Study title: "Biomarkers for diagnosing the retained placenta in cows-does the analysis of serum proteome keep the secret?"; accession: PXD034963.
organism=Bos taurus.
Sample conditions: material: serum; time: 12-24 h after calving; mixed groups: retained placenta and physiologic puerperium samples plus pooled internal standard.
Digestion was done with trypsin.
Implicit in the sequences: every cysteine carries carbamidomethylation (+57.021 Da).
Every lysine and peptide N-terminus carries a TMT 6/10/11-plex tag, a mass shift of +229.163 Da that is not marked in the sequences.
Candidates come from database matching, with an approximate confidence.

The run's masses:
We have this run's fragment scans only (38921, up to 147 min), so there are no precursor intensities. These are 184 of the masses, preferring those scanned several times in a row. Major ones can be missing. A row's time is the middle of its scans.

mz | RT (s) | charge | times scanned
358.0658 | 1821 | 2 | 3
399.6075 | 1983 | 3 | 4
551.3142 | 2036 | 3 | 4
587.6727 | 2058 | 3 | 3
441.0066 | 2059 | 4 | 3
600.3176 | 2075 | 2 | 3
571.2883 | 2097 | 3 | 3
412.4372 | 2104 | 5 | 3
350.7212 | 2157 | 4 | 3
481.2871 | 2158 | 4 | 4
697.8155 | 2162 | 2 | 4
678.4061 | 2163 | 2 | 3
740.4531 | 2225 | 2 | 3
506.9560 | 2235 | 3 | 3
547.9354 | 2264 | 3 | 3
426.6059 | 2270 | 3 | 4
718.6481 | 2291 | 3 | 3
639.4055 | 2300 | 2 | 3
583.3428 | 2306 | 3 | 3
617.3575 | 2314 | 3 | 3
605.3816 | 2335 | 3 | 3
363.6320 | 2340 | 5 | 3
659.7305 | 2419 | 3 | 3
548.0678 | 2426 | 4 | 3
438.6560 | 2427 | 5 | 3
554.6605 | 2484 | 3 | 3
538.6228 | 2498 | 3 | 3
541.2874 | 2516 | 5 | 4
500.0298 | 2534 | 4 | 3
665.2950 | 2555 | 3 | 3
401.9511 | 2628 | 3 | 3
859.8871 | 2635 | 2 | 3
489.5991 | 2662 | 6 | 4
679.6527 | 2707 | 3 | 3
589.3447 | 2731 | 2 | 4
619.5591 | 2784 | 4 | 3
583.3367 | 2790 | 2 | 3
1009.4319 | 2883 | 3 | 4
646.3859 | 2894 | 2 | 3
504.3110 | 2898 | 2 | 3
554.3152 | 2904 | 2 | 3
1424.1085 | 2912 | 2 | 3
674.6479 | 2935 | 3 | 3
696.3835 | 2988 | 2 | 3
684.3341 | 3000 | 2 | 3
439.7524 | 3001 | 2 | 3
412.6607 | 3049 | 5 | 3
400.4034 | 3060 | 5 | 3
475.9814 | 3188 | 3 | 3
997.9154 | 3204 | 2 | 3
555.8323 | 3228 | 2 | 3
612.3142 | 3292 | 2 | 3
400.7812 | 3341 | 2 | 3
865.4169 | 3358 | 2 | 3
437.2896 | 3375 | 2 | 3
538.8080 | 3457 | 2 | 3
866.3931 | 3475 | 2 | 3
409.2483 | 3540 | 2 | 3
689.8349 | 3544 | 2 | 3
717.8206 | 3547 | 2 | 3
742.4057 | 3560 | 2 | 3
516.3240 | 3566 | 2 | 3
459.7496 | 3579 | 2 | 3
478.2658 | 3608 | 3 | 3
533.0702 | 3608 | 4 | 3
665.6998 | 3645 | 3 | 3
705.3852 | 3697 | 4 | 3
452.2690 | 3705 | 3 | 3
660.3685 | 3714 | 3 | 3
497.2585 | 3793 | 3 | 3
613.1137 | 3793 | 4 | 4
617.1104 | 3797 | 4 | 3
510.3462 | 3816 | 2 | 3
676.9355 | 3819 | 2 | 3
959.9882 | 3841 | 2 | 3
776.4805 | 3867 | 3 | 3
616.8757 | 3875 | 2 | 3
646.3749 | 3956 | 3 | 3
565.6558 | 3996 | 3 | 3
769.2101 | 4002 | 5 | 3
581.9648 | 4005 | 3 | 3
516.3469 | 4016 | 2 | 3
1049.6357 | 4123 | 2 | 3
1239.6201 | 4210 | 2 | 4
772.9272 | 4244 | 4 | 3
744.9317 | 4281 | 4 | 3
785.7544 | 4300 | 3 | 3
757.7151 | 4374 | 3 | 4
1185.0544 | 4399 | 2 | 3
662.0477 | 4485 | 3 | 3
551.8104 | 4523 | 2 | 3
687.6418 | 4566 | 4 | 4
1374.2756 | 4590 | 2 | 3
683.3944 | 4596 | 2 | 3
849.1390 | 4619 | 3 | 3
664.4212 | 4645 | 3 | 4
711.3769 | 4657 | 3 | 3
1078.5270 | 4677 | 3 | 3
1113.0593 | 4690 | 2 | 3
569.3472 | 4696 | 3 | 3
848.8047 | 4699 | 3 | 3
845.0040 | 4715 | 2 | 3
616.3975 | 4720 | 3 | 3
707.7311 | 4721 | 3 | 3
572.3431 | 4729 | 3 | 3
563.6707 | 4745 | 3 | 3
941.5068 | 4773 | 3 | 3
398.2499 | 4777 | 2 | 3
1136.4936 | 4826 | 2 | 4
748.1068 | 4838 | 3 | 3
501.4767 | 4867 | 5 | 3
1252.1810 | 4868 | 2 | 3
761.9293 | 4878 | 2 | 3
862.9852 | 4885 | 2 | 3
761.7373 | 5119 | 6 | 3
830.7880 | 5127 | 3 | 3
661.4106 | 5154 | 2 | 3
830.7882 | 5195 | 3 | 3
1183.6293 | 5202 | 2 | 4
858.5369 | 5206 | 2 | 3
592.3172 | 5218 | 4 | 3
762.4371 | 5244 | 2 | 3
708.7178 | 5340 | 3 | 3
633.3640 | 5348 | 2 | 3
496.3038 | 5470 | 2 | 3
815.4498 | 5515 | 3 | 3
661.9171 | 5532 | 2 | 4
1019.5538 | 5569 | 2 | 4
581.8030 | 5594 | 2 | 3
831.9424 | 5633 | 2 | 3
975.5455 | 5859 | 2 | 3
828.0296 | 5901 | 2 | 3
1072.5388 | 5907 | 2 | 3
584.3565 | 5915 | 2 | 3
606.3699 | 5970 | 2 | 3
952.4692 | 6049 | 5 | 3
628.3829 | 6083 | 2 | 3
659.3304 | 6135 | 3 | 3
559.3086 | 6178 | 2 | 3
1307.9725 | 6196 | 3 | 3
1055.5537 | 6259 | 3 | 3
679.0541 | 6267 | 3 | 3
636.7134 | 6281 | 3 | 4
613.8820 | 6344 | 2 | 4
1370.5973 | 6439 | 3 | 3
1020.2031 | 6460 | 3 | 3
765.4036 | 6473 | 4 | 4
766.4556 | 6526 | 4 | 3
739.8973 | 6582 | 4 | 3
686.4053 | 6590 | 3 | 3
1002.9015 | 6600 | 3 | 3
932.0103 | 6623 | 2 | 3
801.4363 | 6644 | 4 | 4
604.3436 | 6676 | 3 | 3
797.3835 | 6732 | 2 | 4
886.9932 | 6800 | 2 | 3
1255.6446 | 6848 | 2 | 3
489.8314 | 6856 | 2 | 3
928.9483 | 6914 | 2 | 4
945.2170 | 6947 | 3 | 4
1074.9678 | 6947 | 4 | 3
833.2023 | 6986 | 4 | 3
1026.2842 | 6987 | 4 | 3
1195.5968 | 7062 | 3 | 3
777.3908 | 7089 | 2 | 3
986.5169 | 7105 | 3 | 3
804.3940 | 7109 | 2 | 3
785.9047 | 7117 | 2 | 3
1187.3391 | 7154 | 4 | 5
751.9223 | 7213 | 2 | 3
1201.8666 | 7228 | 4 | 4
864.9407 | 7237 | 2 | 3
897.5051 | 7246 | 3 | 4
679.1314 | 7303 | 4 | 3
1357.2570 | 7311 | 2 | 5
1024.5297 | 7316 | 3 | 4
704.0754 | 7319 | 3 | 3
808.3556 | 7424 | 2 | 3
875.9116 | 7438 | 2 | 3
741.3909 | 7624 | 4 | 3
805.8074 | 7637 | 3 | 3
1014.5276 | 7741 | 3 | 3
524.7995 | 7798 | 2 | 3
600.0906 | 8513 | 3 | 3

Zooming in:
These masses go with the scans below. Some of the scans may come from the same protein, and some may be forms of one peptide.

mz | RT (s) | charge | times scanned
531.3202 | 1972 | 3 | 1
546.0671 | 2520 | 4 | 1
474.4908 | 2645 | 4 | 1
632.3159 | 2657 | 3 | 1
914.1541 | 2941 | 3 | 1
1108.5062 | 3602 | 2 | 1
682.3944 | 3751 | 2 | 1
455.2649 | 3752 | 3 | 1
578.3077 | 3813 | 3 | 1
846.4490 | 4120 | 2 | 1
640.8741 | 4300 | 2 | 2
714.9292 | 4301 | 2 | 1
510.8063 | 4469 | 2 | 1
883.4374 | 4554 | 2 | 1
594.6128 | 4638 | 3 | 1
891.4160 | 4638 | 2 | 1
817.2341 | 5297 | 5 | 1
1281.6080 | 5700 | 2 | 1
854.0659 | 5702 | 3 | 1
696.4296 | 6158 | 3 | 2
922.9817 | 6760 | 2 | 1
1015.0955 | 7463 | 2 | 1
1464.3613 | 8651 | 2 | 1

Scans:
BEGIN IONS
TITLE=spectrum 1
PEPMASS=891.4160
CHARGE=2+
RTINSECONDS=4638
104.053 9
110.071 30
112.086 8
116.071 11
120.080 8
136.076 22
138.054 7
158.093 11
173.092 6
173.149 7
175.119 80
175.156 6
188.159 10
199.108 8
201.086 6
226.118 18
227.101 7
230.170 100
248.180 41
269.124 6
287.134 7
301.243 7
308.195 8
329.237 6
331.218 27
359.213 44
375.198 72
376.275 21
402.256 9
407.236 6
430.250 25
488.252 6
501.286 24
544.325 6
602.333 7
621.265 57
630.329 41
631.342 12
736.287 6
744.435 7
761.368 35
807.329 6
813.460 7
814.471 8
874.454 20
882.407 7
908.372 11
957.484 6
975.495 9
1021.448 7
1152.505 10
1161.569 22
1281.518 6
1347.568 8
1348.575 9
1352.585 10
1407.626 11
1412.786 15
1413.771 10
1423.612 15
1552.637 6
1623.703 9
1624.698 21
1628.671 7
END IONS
Proposed peptide: EAAEMLTADMDAER (prob. 99%)
Fragment matches: {"y1": 175.119, "y3": 375.198, "y5": 621.265, "y6": 736.287, "y7": 807.329, "y8": 908.372, "y9": 1021.448, "y10": 1152.505, "y12": 1352.585, "y13": 1423.612, "b1": 359.213, "b2": 430.250, "b3": 501.286, "b4": 630.329, "b5": 761.368, "b6": 874.454, "b7": 975.495, "b9": 1161.569, "b11": 1407.626, "y1-NH3": 158.093, "y2-NH3": 287.134, "b7-H2O": 957.484, "a1": 331.218, "a2": 402.256, "a4": 602.333, "prec-H2O(2+)": 882.407, "int(TA)": 173.092, "int(AE)": 201.086, "imm M": 104.053, "imm R-NH3": 112.086, "tag ion": 230.170}

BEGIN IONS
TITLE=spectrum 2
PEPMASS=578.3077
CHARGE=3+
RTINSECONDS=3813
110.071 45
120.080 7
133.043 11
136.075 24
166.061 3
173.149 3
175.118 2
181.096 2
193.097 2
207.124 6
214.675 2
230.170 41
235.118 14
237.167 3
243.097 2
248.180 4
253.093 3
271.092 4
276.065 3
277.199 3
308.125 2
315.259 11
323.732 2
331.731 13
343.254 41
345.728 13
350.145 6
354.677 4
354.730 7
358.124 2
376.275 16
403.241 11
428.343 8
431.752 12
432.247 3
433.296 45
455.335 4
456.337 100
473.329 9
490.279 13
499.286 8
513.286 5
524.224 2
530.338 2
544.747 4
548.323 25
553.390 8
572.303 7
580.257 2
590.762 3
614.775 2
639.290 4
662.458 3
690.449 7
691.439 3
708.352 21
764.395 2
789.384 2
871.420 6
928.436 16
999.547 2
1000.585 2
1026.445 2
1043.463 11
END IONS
Proposed peptide: LIPHN(deam)GYCDGK (prob. 99%)
Fragment matches: {"y1": 376.275, "y2": 433.296, "y3": 548.323, "y4": 708.352, "y4(2+)": 354.677, "y5": 871.420, "y6": 928.436, "y7": 1043.463, "y8(2+)": 590.762, "y9(2+)": 639.290, "b1": 343.254, "b2": 456.337, "b3": 553.390, "b4": 690.449, "b4(2+)": 345.728, "b5(2+)": 403.241, "b6(2+)": 431.752, "b7(2+)": 513.286, "y7-NH3": 1026.445, "a1": 315.259, "a2": 428.343, "a4": 662.458, "prec-H2O(3+)": 572.303, "int(PH-CO)": 207.124, "int(PH)": 235.118, "int(HN(deam))": 253.093, "int(CD)": 276.065, "int(PHN(deam))": 350.145, "imm H": 110.071, "imm C(cam)": 133.043, "imm Y": 136.075, "tag ion": 230.170}

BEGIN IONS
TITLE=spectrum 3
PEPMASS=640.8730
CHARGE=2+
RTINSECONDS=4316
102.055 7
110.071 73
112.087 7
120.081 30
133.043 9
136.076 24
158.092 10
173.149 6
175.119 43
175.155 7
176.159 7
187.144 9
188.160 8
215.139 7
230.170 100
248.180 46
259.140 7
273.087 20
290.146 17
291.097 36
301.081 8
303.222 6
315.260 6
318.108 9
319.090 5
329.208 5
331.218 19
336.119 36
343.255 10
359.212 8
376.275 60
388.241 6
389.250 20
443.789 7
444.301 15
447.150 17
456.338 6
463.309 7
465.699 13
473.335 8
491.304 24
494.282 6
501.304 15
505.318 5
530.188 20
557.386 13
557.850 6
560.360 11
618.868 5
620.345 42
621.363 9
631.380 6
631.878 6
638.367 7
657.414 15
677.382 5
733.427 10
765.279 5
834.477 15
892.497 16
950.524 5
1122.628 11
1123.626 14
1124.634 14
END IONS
Proposed peptide: TLIYGDLTR (prob. 75%); something else (prob. 25%)
Fragment matches: {"y1": 175.119, "y3": 389.250, "y8": 950.524, "b1": 331.218, "b2": 444.301, "b3": 557.386, "b6": 892.497, "y1-NH3": 158.092, "y2-NH3": 259.140, "a1": 303.222, "imm R-NH3": 112.087, "imm Y": 136.076, "tag ion": 230.170}

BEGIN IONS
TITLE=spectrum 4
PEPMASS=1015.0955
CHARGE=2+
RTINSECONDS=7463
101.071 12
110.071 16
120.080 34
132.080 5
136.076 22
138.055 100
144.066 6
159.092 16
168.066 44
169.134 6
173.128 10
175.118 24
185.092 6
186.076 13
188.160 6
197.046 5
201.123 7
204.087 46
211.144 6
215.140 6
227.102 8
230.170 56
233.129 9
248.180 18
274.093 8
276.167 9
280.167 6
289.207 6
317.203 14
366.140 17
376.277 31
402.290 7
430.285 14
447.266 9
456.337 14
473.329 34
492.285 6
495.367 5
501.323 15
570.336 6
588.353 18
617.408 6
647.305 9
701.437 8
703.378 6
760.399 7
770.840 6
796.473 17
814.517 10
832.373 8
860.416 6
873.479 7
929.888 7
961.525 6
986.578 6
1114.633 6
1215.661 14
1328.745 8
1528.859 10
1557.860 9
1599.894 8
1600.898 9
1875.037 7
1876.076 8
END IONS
Proposed peptide: SIASLLTQILLGAGGETR (prob. 99%)
Fragment matches: {"y1": 175.118, "y2": 276.167, "y7": 647.305, "y8": 760.399, "y9": 873.479, "y10": 986.578, "y11": 1114.633, "y12": 1215.661, "y13": 1328.745, "y15": 1528.859, "y16": 1599.894, "b1": 317.203, "b2": 430.285, "b3": 501.323, "b4": 588.353, "b5": 701.437, "b6": 814.517, "b4-H2O": 570.336, "a1": 289.207, "a2": 402.290, "a3": 473.329, "imm Q": 101.071, "tag ion": 230.170, "y16 isotope": 1600.898}

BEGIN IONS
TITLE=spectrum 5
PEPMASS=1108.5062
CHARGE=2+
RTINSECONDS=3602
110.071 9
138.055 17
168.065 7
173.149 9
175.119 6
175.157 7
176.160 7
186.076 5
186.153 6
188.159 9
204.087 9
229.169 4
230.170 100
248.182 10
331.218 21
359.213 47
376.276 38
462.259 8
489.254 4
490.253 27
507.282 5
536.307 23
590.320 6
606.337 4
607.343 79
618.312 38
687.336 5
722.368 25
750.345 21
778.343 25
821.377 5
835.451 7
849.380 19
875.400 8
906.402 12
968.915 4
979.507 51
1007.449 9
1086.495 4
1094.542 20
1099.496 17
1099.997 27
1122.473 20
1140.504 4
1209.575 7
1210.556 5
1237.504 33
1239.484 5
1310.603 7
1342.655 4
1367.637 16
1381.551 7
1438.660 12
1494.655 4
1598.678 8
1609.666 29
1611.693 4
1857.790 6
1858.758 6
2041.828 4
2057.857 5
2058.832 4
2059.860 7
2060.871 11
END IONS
Proposed peptide: EMQCAGTDDGSIDACK (prob. 99%)
Fragment matches: {"y1": 376.276, "y2": 536.307, "y3": 607.343, "y4": 722.368, "y5": 835.451, "y7": 979.507, "y8": 1094.542, "y10": 1310.603, "y11": 1367.637, "y12": 1438.660, "y15": 1857.790, "b1": 359.213, "b2": 490.253, "b3": 618.312, "b4": 778.343, "b5": 849.380, "b6": 906.402, "b7": 1007.449, "b8": 1122.473, "b9": 1237.504, "b11": 1381.551, "b13": 1609.666, "a1": 331.218, "a2": 462.259, "a3": 590.320, "a4": 750.345, "prec-H2O(2+)": 1099.496, "prec-NH3(2+)": 1099.997, "tag ion": 230.170}

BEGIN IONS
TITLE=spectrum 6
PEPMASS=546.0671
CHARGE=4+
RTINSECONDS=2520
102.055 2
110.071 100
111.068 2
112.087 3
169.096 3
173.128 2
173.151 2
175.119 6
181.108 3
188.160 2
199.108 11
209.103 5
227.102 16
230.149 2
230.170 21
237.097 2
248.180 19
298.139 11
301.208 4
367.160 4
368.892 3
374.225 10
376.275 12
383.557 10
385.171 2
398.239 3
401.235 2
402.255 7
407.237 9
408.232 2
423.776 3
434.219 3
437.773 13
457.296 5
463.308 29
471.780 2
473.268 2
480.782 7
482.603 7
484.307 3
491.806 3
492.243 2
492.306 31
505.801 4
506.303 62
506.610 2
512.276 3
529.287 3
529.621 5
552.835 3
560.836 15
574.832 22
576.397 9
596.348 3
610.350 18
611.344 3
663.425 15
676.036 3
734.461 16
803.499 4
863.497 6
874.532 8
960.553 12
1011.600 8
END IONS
Proposed peptide: KSEAHHAPEASLSK picked at isotope +2 (prob. 99%)
Fragment matches: {"y1": 376.275, "y2": 463.308, "y3": 576.397, "y4": 663.425, "y5": 734.461, "y6": 863.497, "y7": 960.553, "y7(2+)": 480.782, "b3": 803.499, "b3(2+)": 402.255, "b4": 874.532, "b4(2+)": 437.773, "b5": 1011.600, "b5(2+)": 506.303, "b6(2+)": 574.832, "b6(3+)": 383.557, "b7(2+)": 610.350, "b7(3+)": 407.237, "b9(3+)": 482.603, "y7-H2O(2+)": 471.780, "int(AP)": 169.096, "int(AH-CO)": 181.108, "int(PE-CO)": 199.108, "int(AH)": 209.103, "int(PE)": 227.102, "int(APE)": 298.139, "int(PEAS)": 385.171, "imm E": 102.055, "imm H": 110.071, "tag ion": 230.170}

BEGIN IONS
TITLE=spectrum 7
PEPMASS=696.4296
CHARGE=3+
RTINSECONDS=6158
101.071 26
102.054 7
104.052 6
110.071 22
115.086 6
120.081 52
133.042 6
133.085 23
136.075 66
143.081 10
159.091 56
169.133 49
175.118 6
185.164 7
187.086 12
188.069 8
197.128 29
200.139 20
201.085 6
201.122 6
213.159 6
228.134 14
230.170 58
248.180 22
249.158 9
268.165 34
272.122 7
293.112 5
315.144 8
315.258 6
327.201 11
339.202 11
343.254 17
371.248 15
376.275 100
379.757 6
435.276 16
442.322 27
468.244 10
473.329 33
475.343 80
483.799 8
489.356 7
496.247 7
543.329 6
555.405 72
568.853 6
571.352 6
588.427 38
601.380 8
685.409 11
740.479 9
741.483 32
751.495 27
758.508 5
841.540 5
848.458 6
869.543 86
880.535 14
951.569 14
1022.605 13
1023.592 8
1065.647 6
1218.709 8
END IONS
Proposed peptide: IVLWQPVAAEYIVK (prob. 99%)
Fragment matches: {"y1": 376.275, "y2": 475.343, "y3": 588.427, "y4": 751.495, "y5": 880.535, "y6": 951.569, "y7": 1022.605, "b1": 343.254, "b2": 442.322, "b3": 555.405, "b4": 741.483, "b5": 869.543, "a1": 315.258, "int(AA-CO)": 115.086, "int(AA)": 143.081, "int(PV-CO)": 169.133, "int(VL-CO)": 185.164, "int(PV)": 197.128, "int(AE)": 201.085, "int(VL)": 213.159, "int(PVA)": 268.165, "int(AAE)": 272.122, "int(EY)": 293.112, "int(WQ)": 315.144, "int(PVAA)": 339.202, "int(PVAAE)": 468.244, "imm Q": 101.071, "imm E": 102.054, "imm Y": 136.075, "imm W": 159.091, "tag ion": 230.170}

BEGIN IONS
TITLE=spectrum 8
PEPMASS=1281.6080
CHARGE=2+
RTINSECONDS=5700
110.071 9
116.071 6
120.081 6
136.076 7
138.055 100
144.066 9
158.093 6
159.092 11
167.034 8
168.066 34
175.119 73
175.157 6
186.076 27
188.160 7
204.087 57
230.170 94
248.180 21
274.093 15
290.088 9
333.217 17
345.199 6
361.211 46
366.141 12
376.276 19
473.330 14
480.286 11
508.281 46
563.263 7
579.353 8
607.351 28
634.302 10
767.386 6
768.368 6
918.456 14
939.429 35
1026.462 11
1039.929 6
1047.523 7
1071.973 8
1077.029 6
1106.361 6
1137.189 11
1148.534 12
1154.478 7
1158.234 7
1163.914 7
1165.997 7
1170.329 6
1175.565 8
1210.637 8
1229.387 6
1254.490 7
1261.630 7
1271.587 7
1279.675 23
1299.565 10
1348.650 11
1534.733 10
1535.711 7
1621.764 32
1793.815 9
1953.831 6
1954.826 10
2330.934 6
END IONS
Proposed peptide: MFVCGDSWSITEANVACIDR picked at isotope +2 (prob. 90%)
Fragment matches: {"y1": 175.119, "y4": 563.263, "y5": 634.302, "y8": 918.456, "y10": 1148.534, "y11": 1261.630, "y12": 1348.650, "y13": 1534.733, "y14": 1621.764, "y16": 1793.815, "y17": 1953.831, "b1": 361.211, "b2": 508.281, "b3": 607.351, "b4": 767.386, "b6": 939.429, "b7": 1026.462, "b9": 1299.565, "y1-NH3": 158.093, "a1": 333.217, "a2": 480.286, "a3": 579.353, "prec-H2O(2+)": 1271.587, "imm F": 120.081, "imm W": 159.092, "tag ion": 230.170, "y17 isotope": 1954.826}

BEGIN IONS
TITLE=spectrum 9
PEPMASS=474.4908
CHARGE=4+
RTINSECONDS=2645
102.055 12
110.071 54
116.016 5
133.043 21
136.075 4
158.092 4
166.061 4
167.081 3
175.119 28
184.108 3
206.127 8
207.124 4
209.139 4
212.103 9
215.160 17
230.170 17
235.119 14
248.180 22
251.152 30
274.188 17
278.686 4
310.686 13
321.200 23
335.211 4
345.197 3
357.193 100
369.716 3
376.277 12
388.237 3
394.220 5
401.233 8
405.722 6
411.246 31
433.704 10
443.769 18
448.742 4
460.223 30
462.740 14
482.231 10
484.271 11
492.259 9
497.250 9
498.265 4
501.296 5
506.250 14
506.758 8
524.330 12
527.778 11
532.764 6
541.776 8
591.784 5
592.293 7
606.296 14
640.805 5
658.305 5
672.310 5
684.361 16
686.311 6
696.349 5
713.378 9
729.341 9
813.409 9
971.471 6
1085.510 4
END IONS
Proposed peptide: RDPDPNSAECLHVR (prob. 99%)
Fragment matches: {"y1": 175.119, "y2": 274.188, "y3": 411.246, "y3(2+)": 206.127, "y4": 524.330, "y5": 684.361, "y6": 813.409, "y8": 971.471, "y9": 1085.510, "y10(2+)": 591.784, "b2": 501.296, "b2(2+)": 251.152, "b4": 713.378, "b4(2+)": 357.193, "b5(2+)": 405.722, "b6(2+)": 462.740, "b8(2+)": 541.776, "b9(2+)": 606.296, "b10(2+)": 686.311, "y1-NH3": 158.092, "y3-NH3": 394.220, "b2-NH3": 484.271, "b4-NH3": 696.349, "b7-H2O(2+)": 497.250, "b8-H2O(2+)": 532.764, "int(PN-CO)": 184.108, "int(PN)": 212.103, "imm E": 102.055, "imm H": 110.071, "imm C(cam)": 133.043, "tag ion": 230.170}

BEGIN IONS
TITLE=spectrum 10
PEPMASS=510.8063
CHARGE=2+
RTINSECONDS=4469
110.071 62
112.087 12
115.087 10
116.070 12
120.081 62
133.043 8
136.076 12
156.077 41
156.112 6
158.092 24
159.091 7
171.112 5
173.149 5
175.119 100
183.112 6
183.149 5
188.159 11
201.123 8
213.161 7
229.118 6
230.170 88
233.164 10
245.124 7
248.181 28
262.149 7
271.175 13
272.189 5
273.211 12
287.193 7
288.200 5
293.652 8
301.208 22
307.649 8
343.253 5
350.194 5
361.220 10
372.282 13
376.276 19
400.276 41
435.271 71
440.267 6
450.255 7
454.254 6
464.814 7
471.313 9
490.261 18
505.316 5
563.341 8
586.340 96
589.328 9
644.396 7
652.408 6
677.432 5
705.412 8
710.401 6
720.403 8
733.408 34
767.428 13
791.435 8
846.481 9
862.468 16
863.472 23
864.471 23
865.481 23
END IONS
Proposed peptide: AVADFLR (prob. 90%); AVADFIR (prob. 5%)
Fragment matches for the leading candidate: {"y1": 175.119, "y2": 288.200, "y3": 435.271, "y6": 720.403, "b1": 301.208, "b2": 400.276, "b3": 471.313, "b4": 586.340, "b5": 733.408, "y1-NH3": 158.092, "y2-NH3": 271.175, "a1": 273.211, "a2": 372.282, "a5": 705.412, "int(VA)": 171.112, "imm R-NH3": 112.087, "imm F": 120.081, "tag ion": 230.170}

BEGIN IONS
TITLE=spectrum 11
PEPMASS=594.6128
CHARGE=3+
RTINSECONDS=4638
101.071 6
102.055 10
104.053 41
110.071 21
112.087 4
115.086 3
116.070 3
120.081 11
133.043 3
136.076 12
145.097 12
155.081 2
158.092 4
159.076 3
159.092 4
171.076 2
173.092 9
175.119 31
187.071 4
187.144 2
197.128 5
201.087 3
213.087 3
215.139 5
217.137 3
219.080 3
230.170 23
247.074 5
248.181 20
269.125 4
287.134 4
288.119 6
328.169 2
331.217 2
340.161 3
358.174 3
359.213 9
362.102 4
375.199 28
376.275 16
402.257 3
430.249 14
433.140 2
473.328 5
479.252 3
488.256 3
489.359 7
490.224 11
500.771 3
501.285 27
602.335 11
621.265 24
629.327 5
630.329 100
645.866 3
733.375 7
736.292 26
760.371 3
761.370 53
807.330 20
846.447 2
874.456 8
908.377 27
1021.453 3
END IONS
Same neutral mass as scan 1, in a different charge state and at about the same time. The peaks in common include that scan's b6, y1, y3, y5, y6, y7, y8 and y9.
Proposed peptide: EAAEMLTADMDAER (prob. 99%)
Fragment matches: {"y1": 175.119, "y3": 375.199, "y4": 490.224, "y5": 621.265, "y6": 736.292, "y7": 807.330, "y8": 908.377, "y9": 1021.453, "b1": 359.213, "b2": 430.249, "b3": 501.285, "b4": 630.329, "b5": 761.370, "b6": 874.456, "y1-NH3": 158.092, "y2-NH3": 287.134, "y3-NH3": 358.174, "a1": 331.217, "a2": 402.257, "a4": 602.335, "a5": 733.375, "int(TA-CO)": 145.097, "int(TA-H2O)": 155.081, "int(AD-CO)": 159.076, "int(TA)": 173.092, "int(AD)": 187.071, "int(LT-CO)": 187.144, "int(LT-H2O)": 197.128, "int(AE)": 201.087, "int(LT)": 215.139, "int(DM-CO)": 219.080, "int(DM)": 247.074, "int(TAD)": 288.119, "int(DMD)": 362.102, "int(ADMD)": 433.140, "imm E": 102.055, "imm M": 104.053, "imm R-NH3": 112.087, "tag ion": 230.170}

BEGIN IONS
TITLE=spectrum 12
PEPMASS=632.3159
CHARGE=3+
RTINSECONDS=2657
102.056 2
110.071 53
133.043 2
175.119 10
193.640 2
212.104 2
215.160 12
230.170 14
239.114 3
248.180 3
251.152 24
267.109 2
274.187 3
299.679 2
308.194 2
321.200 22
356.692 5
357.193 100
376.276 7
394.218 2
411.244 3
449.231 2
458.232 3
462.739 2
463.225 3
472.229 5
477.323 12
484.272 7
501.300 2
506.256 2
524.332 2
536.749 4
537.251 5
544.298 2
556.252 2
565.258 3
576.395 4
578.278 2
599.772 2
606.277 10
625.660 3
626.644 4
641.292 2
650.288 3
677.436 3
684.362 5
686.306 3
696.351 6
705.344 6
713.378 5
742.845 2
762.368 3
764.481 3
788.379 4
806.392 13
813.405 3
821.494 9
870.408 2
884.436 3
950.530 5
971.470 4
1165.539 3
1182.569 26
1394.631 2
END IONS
Same neutral mass as scan 9, in a different charge state and at about the same time. Recurring here: scan 9's b10(2+), y1, y2, y3, y4, y5, y6 and y8.
Proposed peptide: RDPDPNSAECLHVR (prob. 99%)
Fragment matches: {"y1": 175.119, "y2": 274.187, "y3": 411.244, "y4": 524.332, "y5": 684.362, "y6": 813.405, "y7": 884.436, "y8": 971.470, "y10": 1182.569, "y12": 1394.631, "b1(2+)": 193.640, "b2": 501.300, "b2(2+)": 251.152, "b3(2+)": 299.679, "b4": 713.378, "b4(2+)": 357.193, "b6(2+)": 462.739, "b7(2+)": 506.256, "b10(2+)": 686.306, "b11(2+)": 742.845, "y3-NH3": 394.218, "y10-NH3": 1165.539, "b2-NH3": 484.272, "b4-NH3": 696.351, "prec-NH3(3+)": 626.644, "int(PN)": 212.104, "imm E": 102.056, "imm H": 110.071, "imm C(cam)": 133.043, "tag ion": 230.170}

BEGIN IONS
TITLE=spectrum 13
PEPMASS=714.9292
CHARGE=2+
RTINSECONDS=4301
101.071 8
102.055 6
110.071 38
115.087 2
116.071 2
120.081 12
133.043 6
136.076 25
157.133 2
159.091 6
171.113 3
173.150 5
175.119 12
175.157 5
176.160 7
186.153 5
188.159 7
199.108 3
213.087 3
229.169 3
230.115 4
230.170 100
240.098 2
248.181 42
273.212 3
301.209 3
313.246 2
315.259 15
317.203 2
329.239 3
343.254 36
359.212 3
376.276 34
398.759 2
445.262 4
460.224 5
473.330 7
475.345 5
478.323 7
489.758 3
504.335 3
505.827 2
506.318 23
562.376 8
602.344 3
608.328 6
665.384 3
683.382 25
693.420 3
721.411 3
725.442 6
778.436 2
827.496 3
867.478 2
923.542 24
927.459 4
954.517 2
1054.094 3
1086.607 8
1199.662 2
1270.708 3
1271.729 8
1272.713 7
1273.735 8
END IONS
Proposed peptide: LYPTYSVK (prob. 99%)
Fragment matches: {"y1": 376.276, "y2": 475.345, "y3": 562.376, "y4": 725.442, "y6": 923.542, "y7": 1086.607, "b1": 343.254, "b2": 506.318, "b5": 867.478, "b6": 954.517, "a1": 315.259, "a2": 478.323, "imm Y": 136.076, "tag ion": 230.170}

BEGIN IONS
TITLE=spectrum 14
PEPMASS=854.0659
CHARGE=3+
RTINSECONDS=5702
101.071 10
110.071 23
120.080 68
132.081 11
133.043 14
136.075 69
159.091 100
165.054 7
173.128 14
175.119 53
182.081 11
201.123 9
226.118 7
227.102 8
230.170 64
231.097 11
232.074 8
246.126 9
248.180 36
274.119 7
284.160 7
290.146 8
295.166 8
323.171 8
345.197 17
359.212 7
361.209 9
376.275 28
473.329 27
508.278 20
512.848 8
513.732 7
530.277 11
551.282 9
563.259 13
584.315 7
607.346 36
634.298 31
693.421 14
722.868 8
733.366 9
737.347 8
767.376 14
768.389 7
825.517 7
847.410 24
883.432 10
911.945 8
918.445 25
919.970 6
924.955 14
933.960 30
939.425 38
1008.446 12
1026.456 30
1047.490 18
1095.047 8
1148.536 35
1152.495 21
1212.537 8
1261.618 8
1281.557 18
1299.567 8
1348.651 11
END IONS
Proposed peptide: MFVCGDSWSITEANVACIDR (prob. 99%)
Fragment matches: {"y1": 175.119, "y2": 290.146, "y4": 563.259, "y5": 634.298, "y6": 733.366, "y7": 847.410, "y8": 918.445, "y9": 1047.490, "y10": 1148.536, "y11": 1261.618, "y12": 1348.651, "b1": 361.209, "b2": 508.278, "b3": 607.346, "b4": 767.376, "b6": 939.425, "b7": 1026.456, "b8": 1212.537, "b9": 1299.567, "b7-H2O": 1008.446, "b9-H2O": 1281.557, "int(SI-CO)": 173.128, "int(SI)": 201.123, "int(TE)": 231.097, "int(AC)": 232.074, "int(SW)": 274.119, "imm F": 120.080, "imm C(cam)": 133.043, "imm W": 159.091, "tag ion": 230.170}

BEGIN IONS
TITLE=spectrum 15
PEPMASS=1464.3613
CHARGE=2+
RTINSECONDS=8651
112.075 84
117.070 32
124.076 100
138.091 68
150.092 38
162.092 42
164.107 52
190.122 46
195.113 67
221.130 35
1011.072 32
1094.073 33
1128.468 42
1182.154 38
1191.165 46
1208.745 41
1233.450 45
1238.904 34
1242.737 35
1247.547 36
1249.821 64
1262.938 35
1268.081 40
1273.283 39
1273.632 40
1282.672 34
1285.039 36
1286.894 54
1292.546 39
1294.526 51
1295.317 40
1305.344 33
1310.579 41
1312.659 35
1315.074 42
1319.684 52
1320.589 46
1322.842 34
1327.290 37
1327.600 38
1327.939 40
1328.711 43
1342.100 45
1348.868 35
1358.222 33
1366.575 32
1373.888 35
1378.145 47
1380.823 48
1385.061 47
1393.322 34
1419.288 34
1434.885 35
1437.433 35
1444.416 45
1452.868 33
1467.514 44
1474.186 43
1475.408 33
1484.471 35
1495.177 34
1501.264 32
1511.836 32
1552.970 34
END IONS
Proposed peptide: no confident match

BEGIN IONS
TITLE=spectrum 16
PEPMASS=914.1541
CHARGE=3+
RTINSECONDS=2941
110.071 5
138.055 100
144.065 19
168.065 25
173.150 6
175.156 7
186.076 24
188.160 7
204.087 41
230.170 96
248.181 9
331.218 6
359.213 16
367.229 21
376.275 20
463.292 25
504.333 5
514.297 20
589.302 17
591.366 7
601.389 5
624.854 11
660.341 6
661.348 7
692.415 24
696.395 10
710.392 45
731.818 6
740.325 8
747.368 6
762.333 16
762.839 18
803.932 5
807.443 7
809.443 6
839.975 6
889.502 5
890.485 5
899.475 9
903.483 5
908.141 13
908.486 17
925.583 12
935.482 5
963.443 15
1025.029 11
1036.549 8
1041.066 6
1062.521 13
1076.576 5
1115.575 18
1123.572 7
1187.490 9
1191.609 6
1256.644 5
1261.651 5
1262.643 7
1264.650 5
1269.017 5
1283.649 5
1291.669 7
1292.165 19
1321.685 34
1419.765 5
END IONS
Proposed peptide: ETEASSEVKPTSTQDTSQK (prob. 99%)
Fragment matches: {"y1": 376.275, "y2": 504.333, "y3": 591.366, "y4": 692.415, "y5": 807.443, "y6": 935.482, "y7": 1036.549, "y8": 1123.572, "y10": 1321.685, "y10(2+)": 661.348, "y11(2+)": 839.975, "y12(2+)": 889.502, "y15(2+)": 1041.066, "y16(2+)": 1076.576, "y18(2+)": 1191.609, "b1": 359.213, "b3": 589.302, "b4": 660.341, "b5": 747.368, "b7": 963.443, "b8": 1062.521, "b9": 1419.765, "b9(2+)": 710.392, "b11(2+)": 809.443, "b13(2+)": 903.483, "b15(2+)": 1025.029, "a1": 331.218, "prec-H2O(3+)": 908.141, "prec-NH3(3+)": 908.486, "tag ion": 230.170}

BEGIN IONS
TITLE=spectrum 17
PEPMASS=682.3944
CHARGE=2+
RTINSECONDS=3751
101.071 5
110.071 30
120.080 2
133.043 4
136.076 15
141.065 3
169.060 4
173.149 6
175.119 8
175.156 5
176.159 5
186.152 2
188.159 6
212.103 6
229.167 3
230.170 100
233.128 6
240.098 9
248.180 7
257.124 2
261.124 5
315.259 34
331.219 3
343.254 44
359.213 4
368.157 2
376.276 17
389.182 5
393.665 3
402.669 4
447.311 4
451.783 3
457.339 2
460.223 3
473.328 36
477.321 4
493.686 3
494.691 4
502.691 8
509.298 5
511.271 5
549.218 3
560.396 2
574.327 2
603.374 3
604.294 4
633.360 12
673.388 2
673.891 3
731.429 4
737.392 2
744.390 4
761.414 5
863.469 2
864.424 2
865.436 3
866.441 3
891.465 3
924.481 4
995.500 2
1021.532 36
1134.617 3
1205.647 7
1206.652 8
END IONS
Proposed peptide: LPYQCPK (prob. 99%)
Fragment matches: {"y1": 376.276, "y2": 473.328, "y3": 633.360, "y4": 761.414, "y5": 924.481, "y6": 1021.532, "y6(2+)": 511.271, "b1": 343.254, "b3": 603.374, "b4": 731.429, "b5": 891.465, "y4-NH3": 744.390, "a1": 315.259, "a5": 863.469, "prec-H2O(2+)": 673.388, "int(PY-CO)": 233.128, "int(PY)": 261.124, "int(PYQ)": 389.182, "imm Q": 101.071, "imm C(cam)": 133.043, "imm Y": 136.076, "tag ion": 230.170, "prec-H2O(2+) isotope": 673.891}

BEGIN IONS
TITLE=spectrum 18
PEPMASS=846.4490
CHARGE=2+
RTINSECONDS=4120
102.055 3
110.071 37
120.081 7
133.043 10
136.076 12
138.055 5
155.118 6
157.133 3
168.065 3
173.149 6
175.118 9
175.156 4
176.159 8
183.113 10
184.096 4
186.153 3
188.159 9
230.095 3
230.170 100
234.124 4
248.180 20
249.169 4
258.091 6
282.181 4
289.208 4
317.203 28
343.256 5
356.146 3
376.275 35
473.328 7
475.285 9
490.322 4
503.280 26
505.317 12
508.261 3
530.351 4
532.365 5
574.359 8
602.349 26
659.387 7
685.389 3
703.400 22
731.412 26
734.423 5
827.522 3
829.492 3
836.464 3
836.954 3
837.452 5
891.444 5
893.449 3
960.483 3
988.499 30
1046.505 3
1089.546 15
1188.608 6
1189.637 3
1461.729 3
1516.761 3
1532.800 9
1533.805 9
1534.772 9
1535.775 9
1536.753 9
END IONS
Proposed peptide: SWVTPCPEEK picked at isotope +1 (prob. 99%)
Fragment matches: {"y1": 376.275, "y2": 505.317, "y4": 731.412, "y5": 891.444, "y6": 988.499, "y7": 1089.546, "y8": 1188.608, "b1": 317.203, "b2": 503.280, "b3": 602.349, "b4": 703.400, "b6": 960.483, "b4-H2O": 685.389, "a1": 289.208, "a2": 475.285, "a3": 574.359, "int(PEE)": 356.146, "imm E": 102.055, "imm C(cam)": 133.043, "tag ion": 230.170}

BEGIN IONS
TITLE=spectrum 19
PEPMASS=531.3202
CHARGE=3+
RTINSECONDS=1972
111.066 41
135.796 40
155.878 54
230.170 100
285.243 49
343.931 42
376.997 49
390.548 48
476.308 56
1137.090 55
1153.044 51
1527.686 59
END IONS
Proposed peptide: no confident match

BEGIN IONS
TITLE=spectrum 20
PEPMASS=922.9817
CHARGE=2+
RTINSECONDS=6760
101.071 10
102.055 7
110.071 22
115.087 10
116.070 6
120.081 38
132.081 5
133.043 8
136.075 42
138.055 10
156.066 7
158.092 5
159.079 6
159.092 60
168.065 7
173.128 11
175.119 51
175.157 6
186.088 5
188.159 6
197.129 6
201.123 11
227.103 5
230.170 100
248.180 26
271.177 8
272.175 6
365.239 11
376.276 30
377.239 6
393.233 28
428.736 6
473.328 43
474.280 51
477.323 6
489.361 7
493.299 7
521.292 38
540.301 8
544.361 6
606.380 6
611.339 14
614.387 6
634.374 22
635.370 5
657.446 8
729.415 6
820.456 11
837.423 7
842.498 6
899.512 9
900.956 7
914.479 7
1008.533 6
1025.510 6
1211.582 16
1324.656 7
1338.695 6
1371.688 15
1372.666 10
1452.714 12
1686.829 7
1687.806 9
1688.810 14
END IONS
Proposed peptide: YQIWTSFTDWLR (prob. 99%)
Fragment matches: {"y1": 175.119, "y3": 474.280, "y6": 837.423, "y8": 1025.510, "y9": 1211.582, "y10": 1324.656, "y11": 1452.714, "b1": 393.233, "b2": 521.292, "b3": 634.374, "b4": 820.456, "b6": 1008.533, "b9": 1371.688, "y1-NH3": 158.092, "y2-NH3": 271.177, "a1": 365.239, "a2": 493.299, "a3": 606.380, "imm Q": 101.071, "imm F": 120.081, "imm Y": 136.075, "imm W": 159.092, "tag ion": 230.170}

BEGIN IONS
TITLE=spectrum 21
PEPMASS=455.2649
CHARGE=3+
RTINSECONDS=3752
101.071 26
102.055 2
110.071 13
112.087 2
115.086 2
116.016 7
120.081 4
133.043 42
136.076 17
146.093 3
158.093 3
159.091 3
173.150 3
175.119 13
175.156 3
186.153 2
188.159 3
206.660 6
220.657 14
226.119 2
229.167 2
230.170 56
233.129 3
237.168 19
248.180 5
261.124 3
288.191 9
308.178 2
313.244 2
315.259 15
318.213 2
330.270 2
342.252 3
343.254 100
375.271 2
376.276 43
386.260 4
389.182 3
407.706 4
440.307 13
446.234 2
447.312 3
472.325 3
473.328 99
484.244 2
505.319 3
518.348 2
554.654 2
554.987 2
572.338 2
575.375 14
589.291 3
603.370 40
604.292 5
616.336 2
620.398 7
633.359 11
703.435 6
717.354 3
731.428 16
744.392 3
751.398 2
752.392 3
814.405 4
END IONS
Same neutral mass as scan 17, at another charge and at about the same time. The peaks in common include that scan's b1, b3, b4, y1, y2 and y3.
Proposed peptide: LPYQCPK (prob. 99%)
Fragment matches: {"y1": 376.276, "y2": 473.328, "y2(2+)": 237.168, "y3": 633.359, "b1": 343.254, "b2": 440.307, "b3": 603.370, "b4": 731.428, "y3-NH3": 616.336, "y4-NH3": 744.392, "a1": 315.259, "a3": 575.375, "a4": 703.435, "int(PY-CO)": 233.129, "int(PY)": 261.124, "int(PYQ)": 389.182, "imm Q": 101.071, "imm C(cam)": 133.043, "imm Y": 136.076, "tag ion": 230.170}

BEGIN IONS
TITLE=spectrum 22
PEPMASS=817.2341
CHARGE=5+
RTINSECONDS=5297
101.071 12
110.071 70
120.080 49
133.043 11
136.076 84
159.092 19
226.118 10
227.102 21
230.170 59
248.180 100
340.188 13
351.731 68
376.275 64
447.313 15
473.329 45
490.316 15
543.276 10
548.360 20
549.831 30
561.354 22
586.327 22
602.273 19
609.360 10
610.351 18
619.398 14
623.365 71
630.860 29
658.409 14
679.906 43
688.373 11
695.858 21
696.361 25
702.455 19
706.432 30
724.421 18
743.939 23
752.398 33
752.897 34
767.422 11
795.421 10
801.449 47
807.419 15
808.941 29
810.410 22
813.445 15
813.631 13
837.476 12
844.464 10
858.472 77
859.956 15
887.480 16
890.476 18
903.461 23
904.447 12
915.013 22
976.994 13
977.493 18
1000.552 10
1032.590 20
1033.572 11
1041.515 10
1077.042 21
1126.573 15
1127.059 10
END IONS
Proposed peptide: KDPEGLFLQDNIVAEFSVDENGHM(ox)SATAKGR picked at isotope +3 (prob. 60%); KDPEGLFLQDNIVAEFSVDENGH(ox)MSATAKGR picked at isotope +3 (prob. 15%); KDPEGLFLQDNIVAEFSVDEN(deam)GHM(ox)SATAKGR picked at isotope +2 (prob. 10%); something else (prob. 15%)
Fragment matches for the leading candidate: {"b2": 702.455, "b2(2+)": 351.731, "b6(2+)": 549.831, "b7(2+)": 623.365, "b8(2+)": 679.906, "b9(2+)": 743.939, "b10(2+)": 801.449, "b11(2+)": 858.472, "b12(2+)": 915.013, "imm Q": 101.071, "imm H": 110.071, "imm F": 120.080, "tag ion": 230.170}

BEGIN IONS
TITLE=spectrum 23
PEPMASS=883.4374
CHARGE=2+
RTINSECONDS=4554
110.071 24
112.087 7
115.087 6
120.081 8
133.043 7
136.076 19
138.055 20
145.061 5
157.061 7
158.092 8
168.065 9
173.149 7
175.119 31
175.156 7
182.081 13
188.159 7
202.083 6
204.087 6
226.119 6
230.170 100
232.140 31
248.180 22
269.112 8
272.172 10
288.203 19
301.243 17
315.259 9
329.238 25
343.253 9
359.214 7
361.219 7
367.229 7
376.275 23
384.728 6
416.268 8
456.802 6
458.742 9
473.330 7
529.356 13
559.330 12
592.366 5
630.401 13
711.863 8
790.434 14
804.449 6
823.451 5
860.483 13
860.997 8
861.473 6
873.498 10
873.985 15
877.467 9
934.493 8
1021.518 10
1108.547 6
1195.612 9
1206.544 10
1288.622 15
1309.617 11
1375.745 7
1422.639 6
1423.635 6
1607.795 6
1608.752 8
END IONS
Proposed peptide: ITDATAGLMGEEDGR picked at isotope +1 (prob. 70%); something else (prob. 30%)
Fragment matches: {"y1": 175.119, "y2": 232.140, "y12": 1206.544, "b1": 343.253, "b3": 559.330, "y1-NH3": 158.092, "a1": 315.259, "imm R-NH3": 112.087, "tag ion": 230.170}

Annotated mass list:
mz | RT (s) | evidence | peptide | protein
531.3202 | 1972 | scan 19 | not assigned | -
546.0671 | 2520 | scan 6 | KSEAHHAPEASLSK picked at isotope +2 | CFI
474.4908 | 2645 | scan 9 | RDPDPNSAECLHVR | CFI
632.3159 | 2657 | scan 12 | RDPDPNSAECLHVR | CFI
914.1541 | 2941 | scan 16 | ETEASSEVKPTSTQDTSQK | CFI
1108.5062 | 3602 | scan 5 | EMQCAGTDDGSIDACK | CFI
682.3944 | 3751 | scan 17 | LPYQCPK | CFI
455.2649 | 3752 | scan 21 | LPYQCPK | CFI
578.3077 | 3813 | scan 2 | LIPHN(deam)GYCDGK | RBP4
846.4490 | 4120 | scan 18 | SWVTPCPEEK picked at isotope +1 | GPLD1
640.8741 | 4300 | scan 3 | TLIYGDLTR (uncertain) | -
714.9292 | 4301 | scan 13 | LYPTYSVK | GPLD1
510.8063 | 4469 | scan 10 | AVADFLR | CPB2 (or a close relative)
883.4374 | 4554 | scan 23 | ITDATAGLMGEEDGR picked at isotope +1 (uncertain) | GPLD1, if the peptide is right
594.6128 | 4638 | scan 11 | EAAEMLTADMDAER | CFI
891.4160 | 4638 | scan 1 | EAAEMLTADMDAER | CFI
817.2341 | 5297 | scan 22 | KDPEGLFLQDNIVAEFSVDENGHM(ox)SATAKGR picked at isotope +3 (modification uncertain) | RBP4
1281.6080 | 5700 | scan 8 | MFVCGDSWSITEANVACIDR picked at isotope +2 | CFI
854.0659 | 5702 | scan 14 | MFVCGDSWSITEANVACIDR | CFI
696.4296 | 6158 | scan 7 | IVLWQPVAAEYIVK | CPB2
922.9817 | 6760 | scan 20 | YQIWTSFTDWLR | CFI
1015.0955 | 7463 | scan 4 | SIASLLTQILLGAGGETR | Factor XIIa inhibitor (P50448)
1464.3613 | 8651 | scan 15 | not assigned | -

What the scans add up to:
- Scans 1, 5, 6, 8, 9, 11, 12, 14, 16, 17, 20 and 21: 8 peptides of Complement factor I (CFI, A0A3Q1MIF4). These scans cover residues 33-65, 102-108, 177-196, 208-221, 338-351, 426-437 and 542-557 of its 618 residues.
- Scans 2 and 22: 2 peptides of Retinol-binding protein 4 (RBP4, P18902). These scans cover residues 30-60 and 167-177 of its 183 residues.
- Scans 7 and 10: 2 peptides of Carboxypeptidase B2 (CPB2, Q2KIG3). These scans cover residues 51-64 and 291-297 of its 423 residues. 1 of the peptides could also come from a close relative.
- Scans 13 and 18: 2 peptides of Phosphatidylinositol-glycan-specific phospholipase D (GPLD1, P80109). These scans cover residues 228-235 and 776-785 of its 839 residues. Scan 23 may belong here too.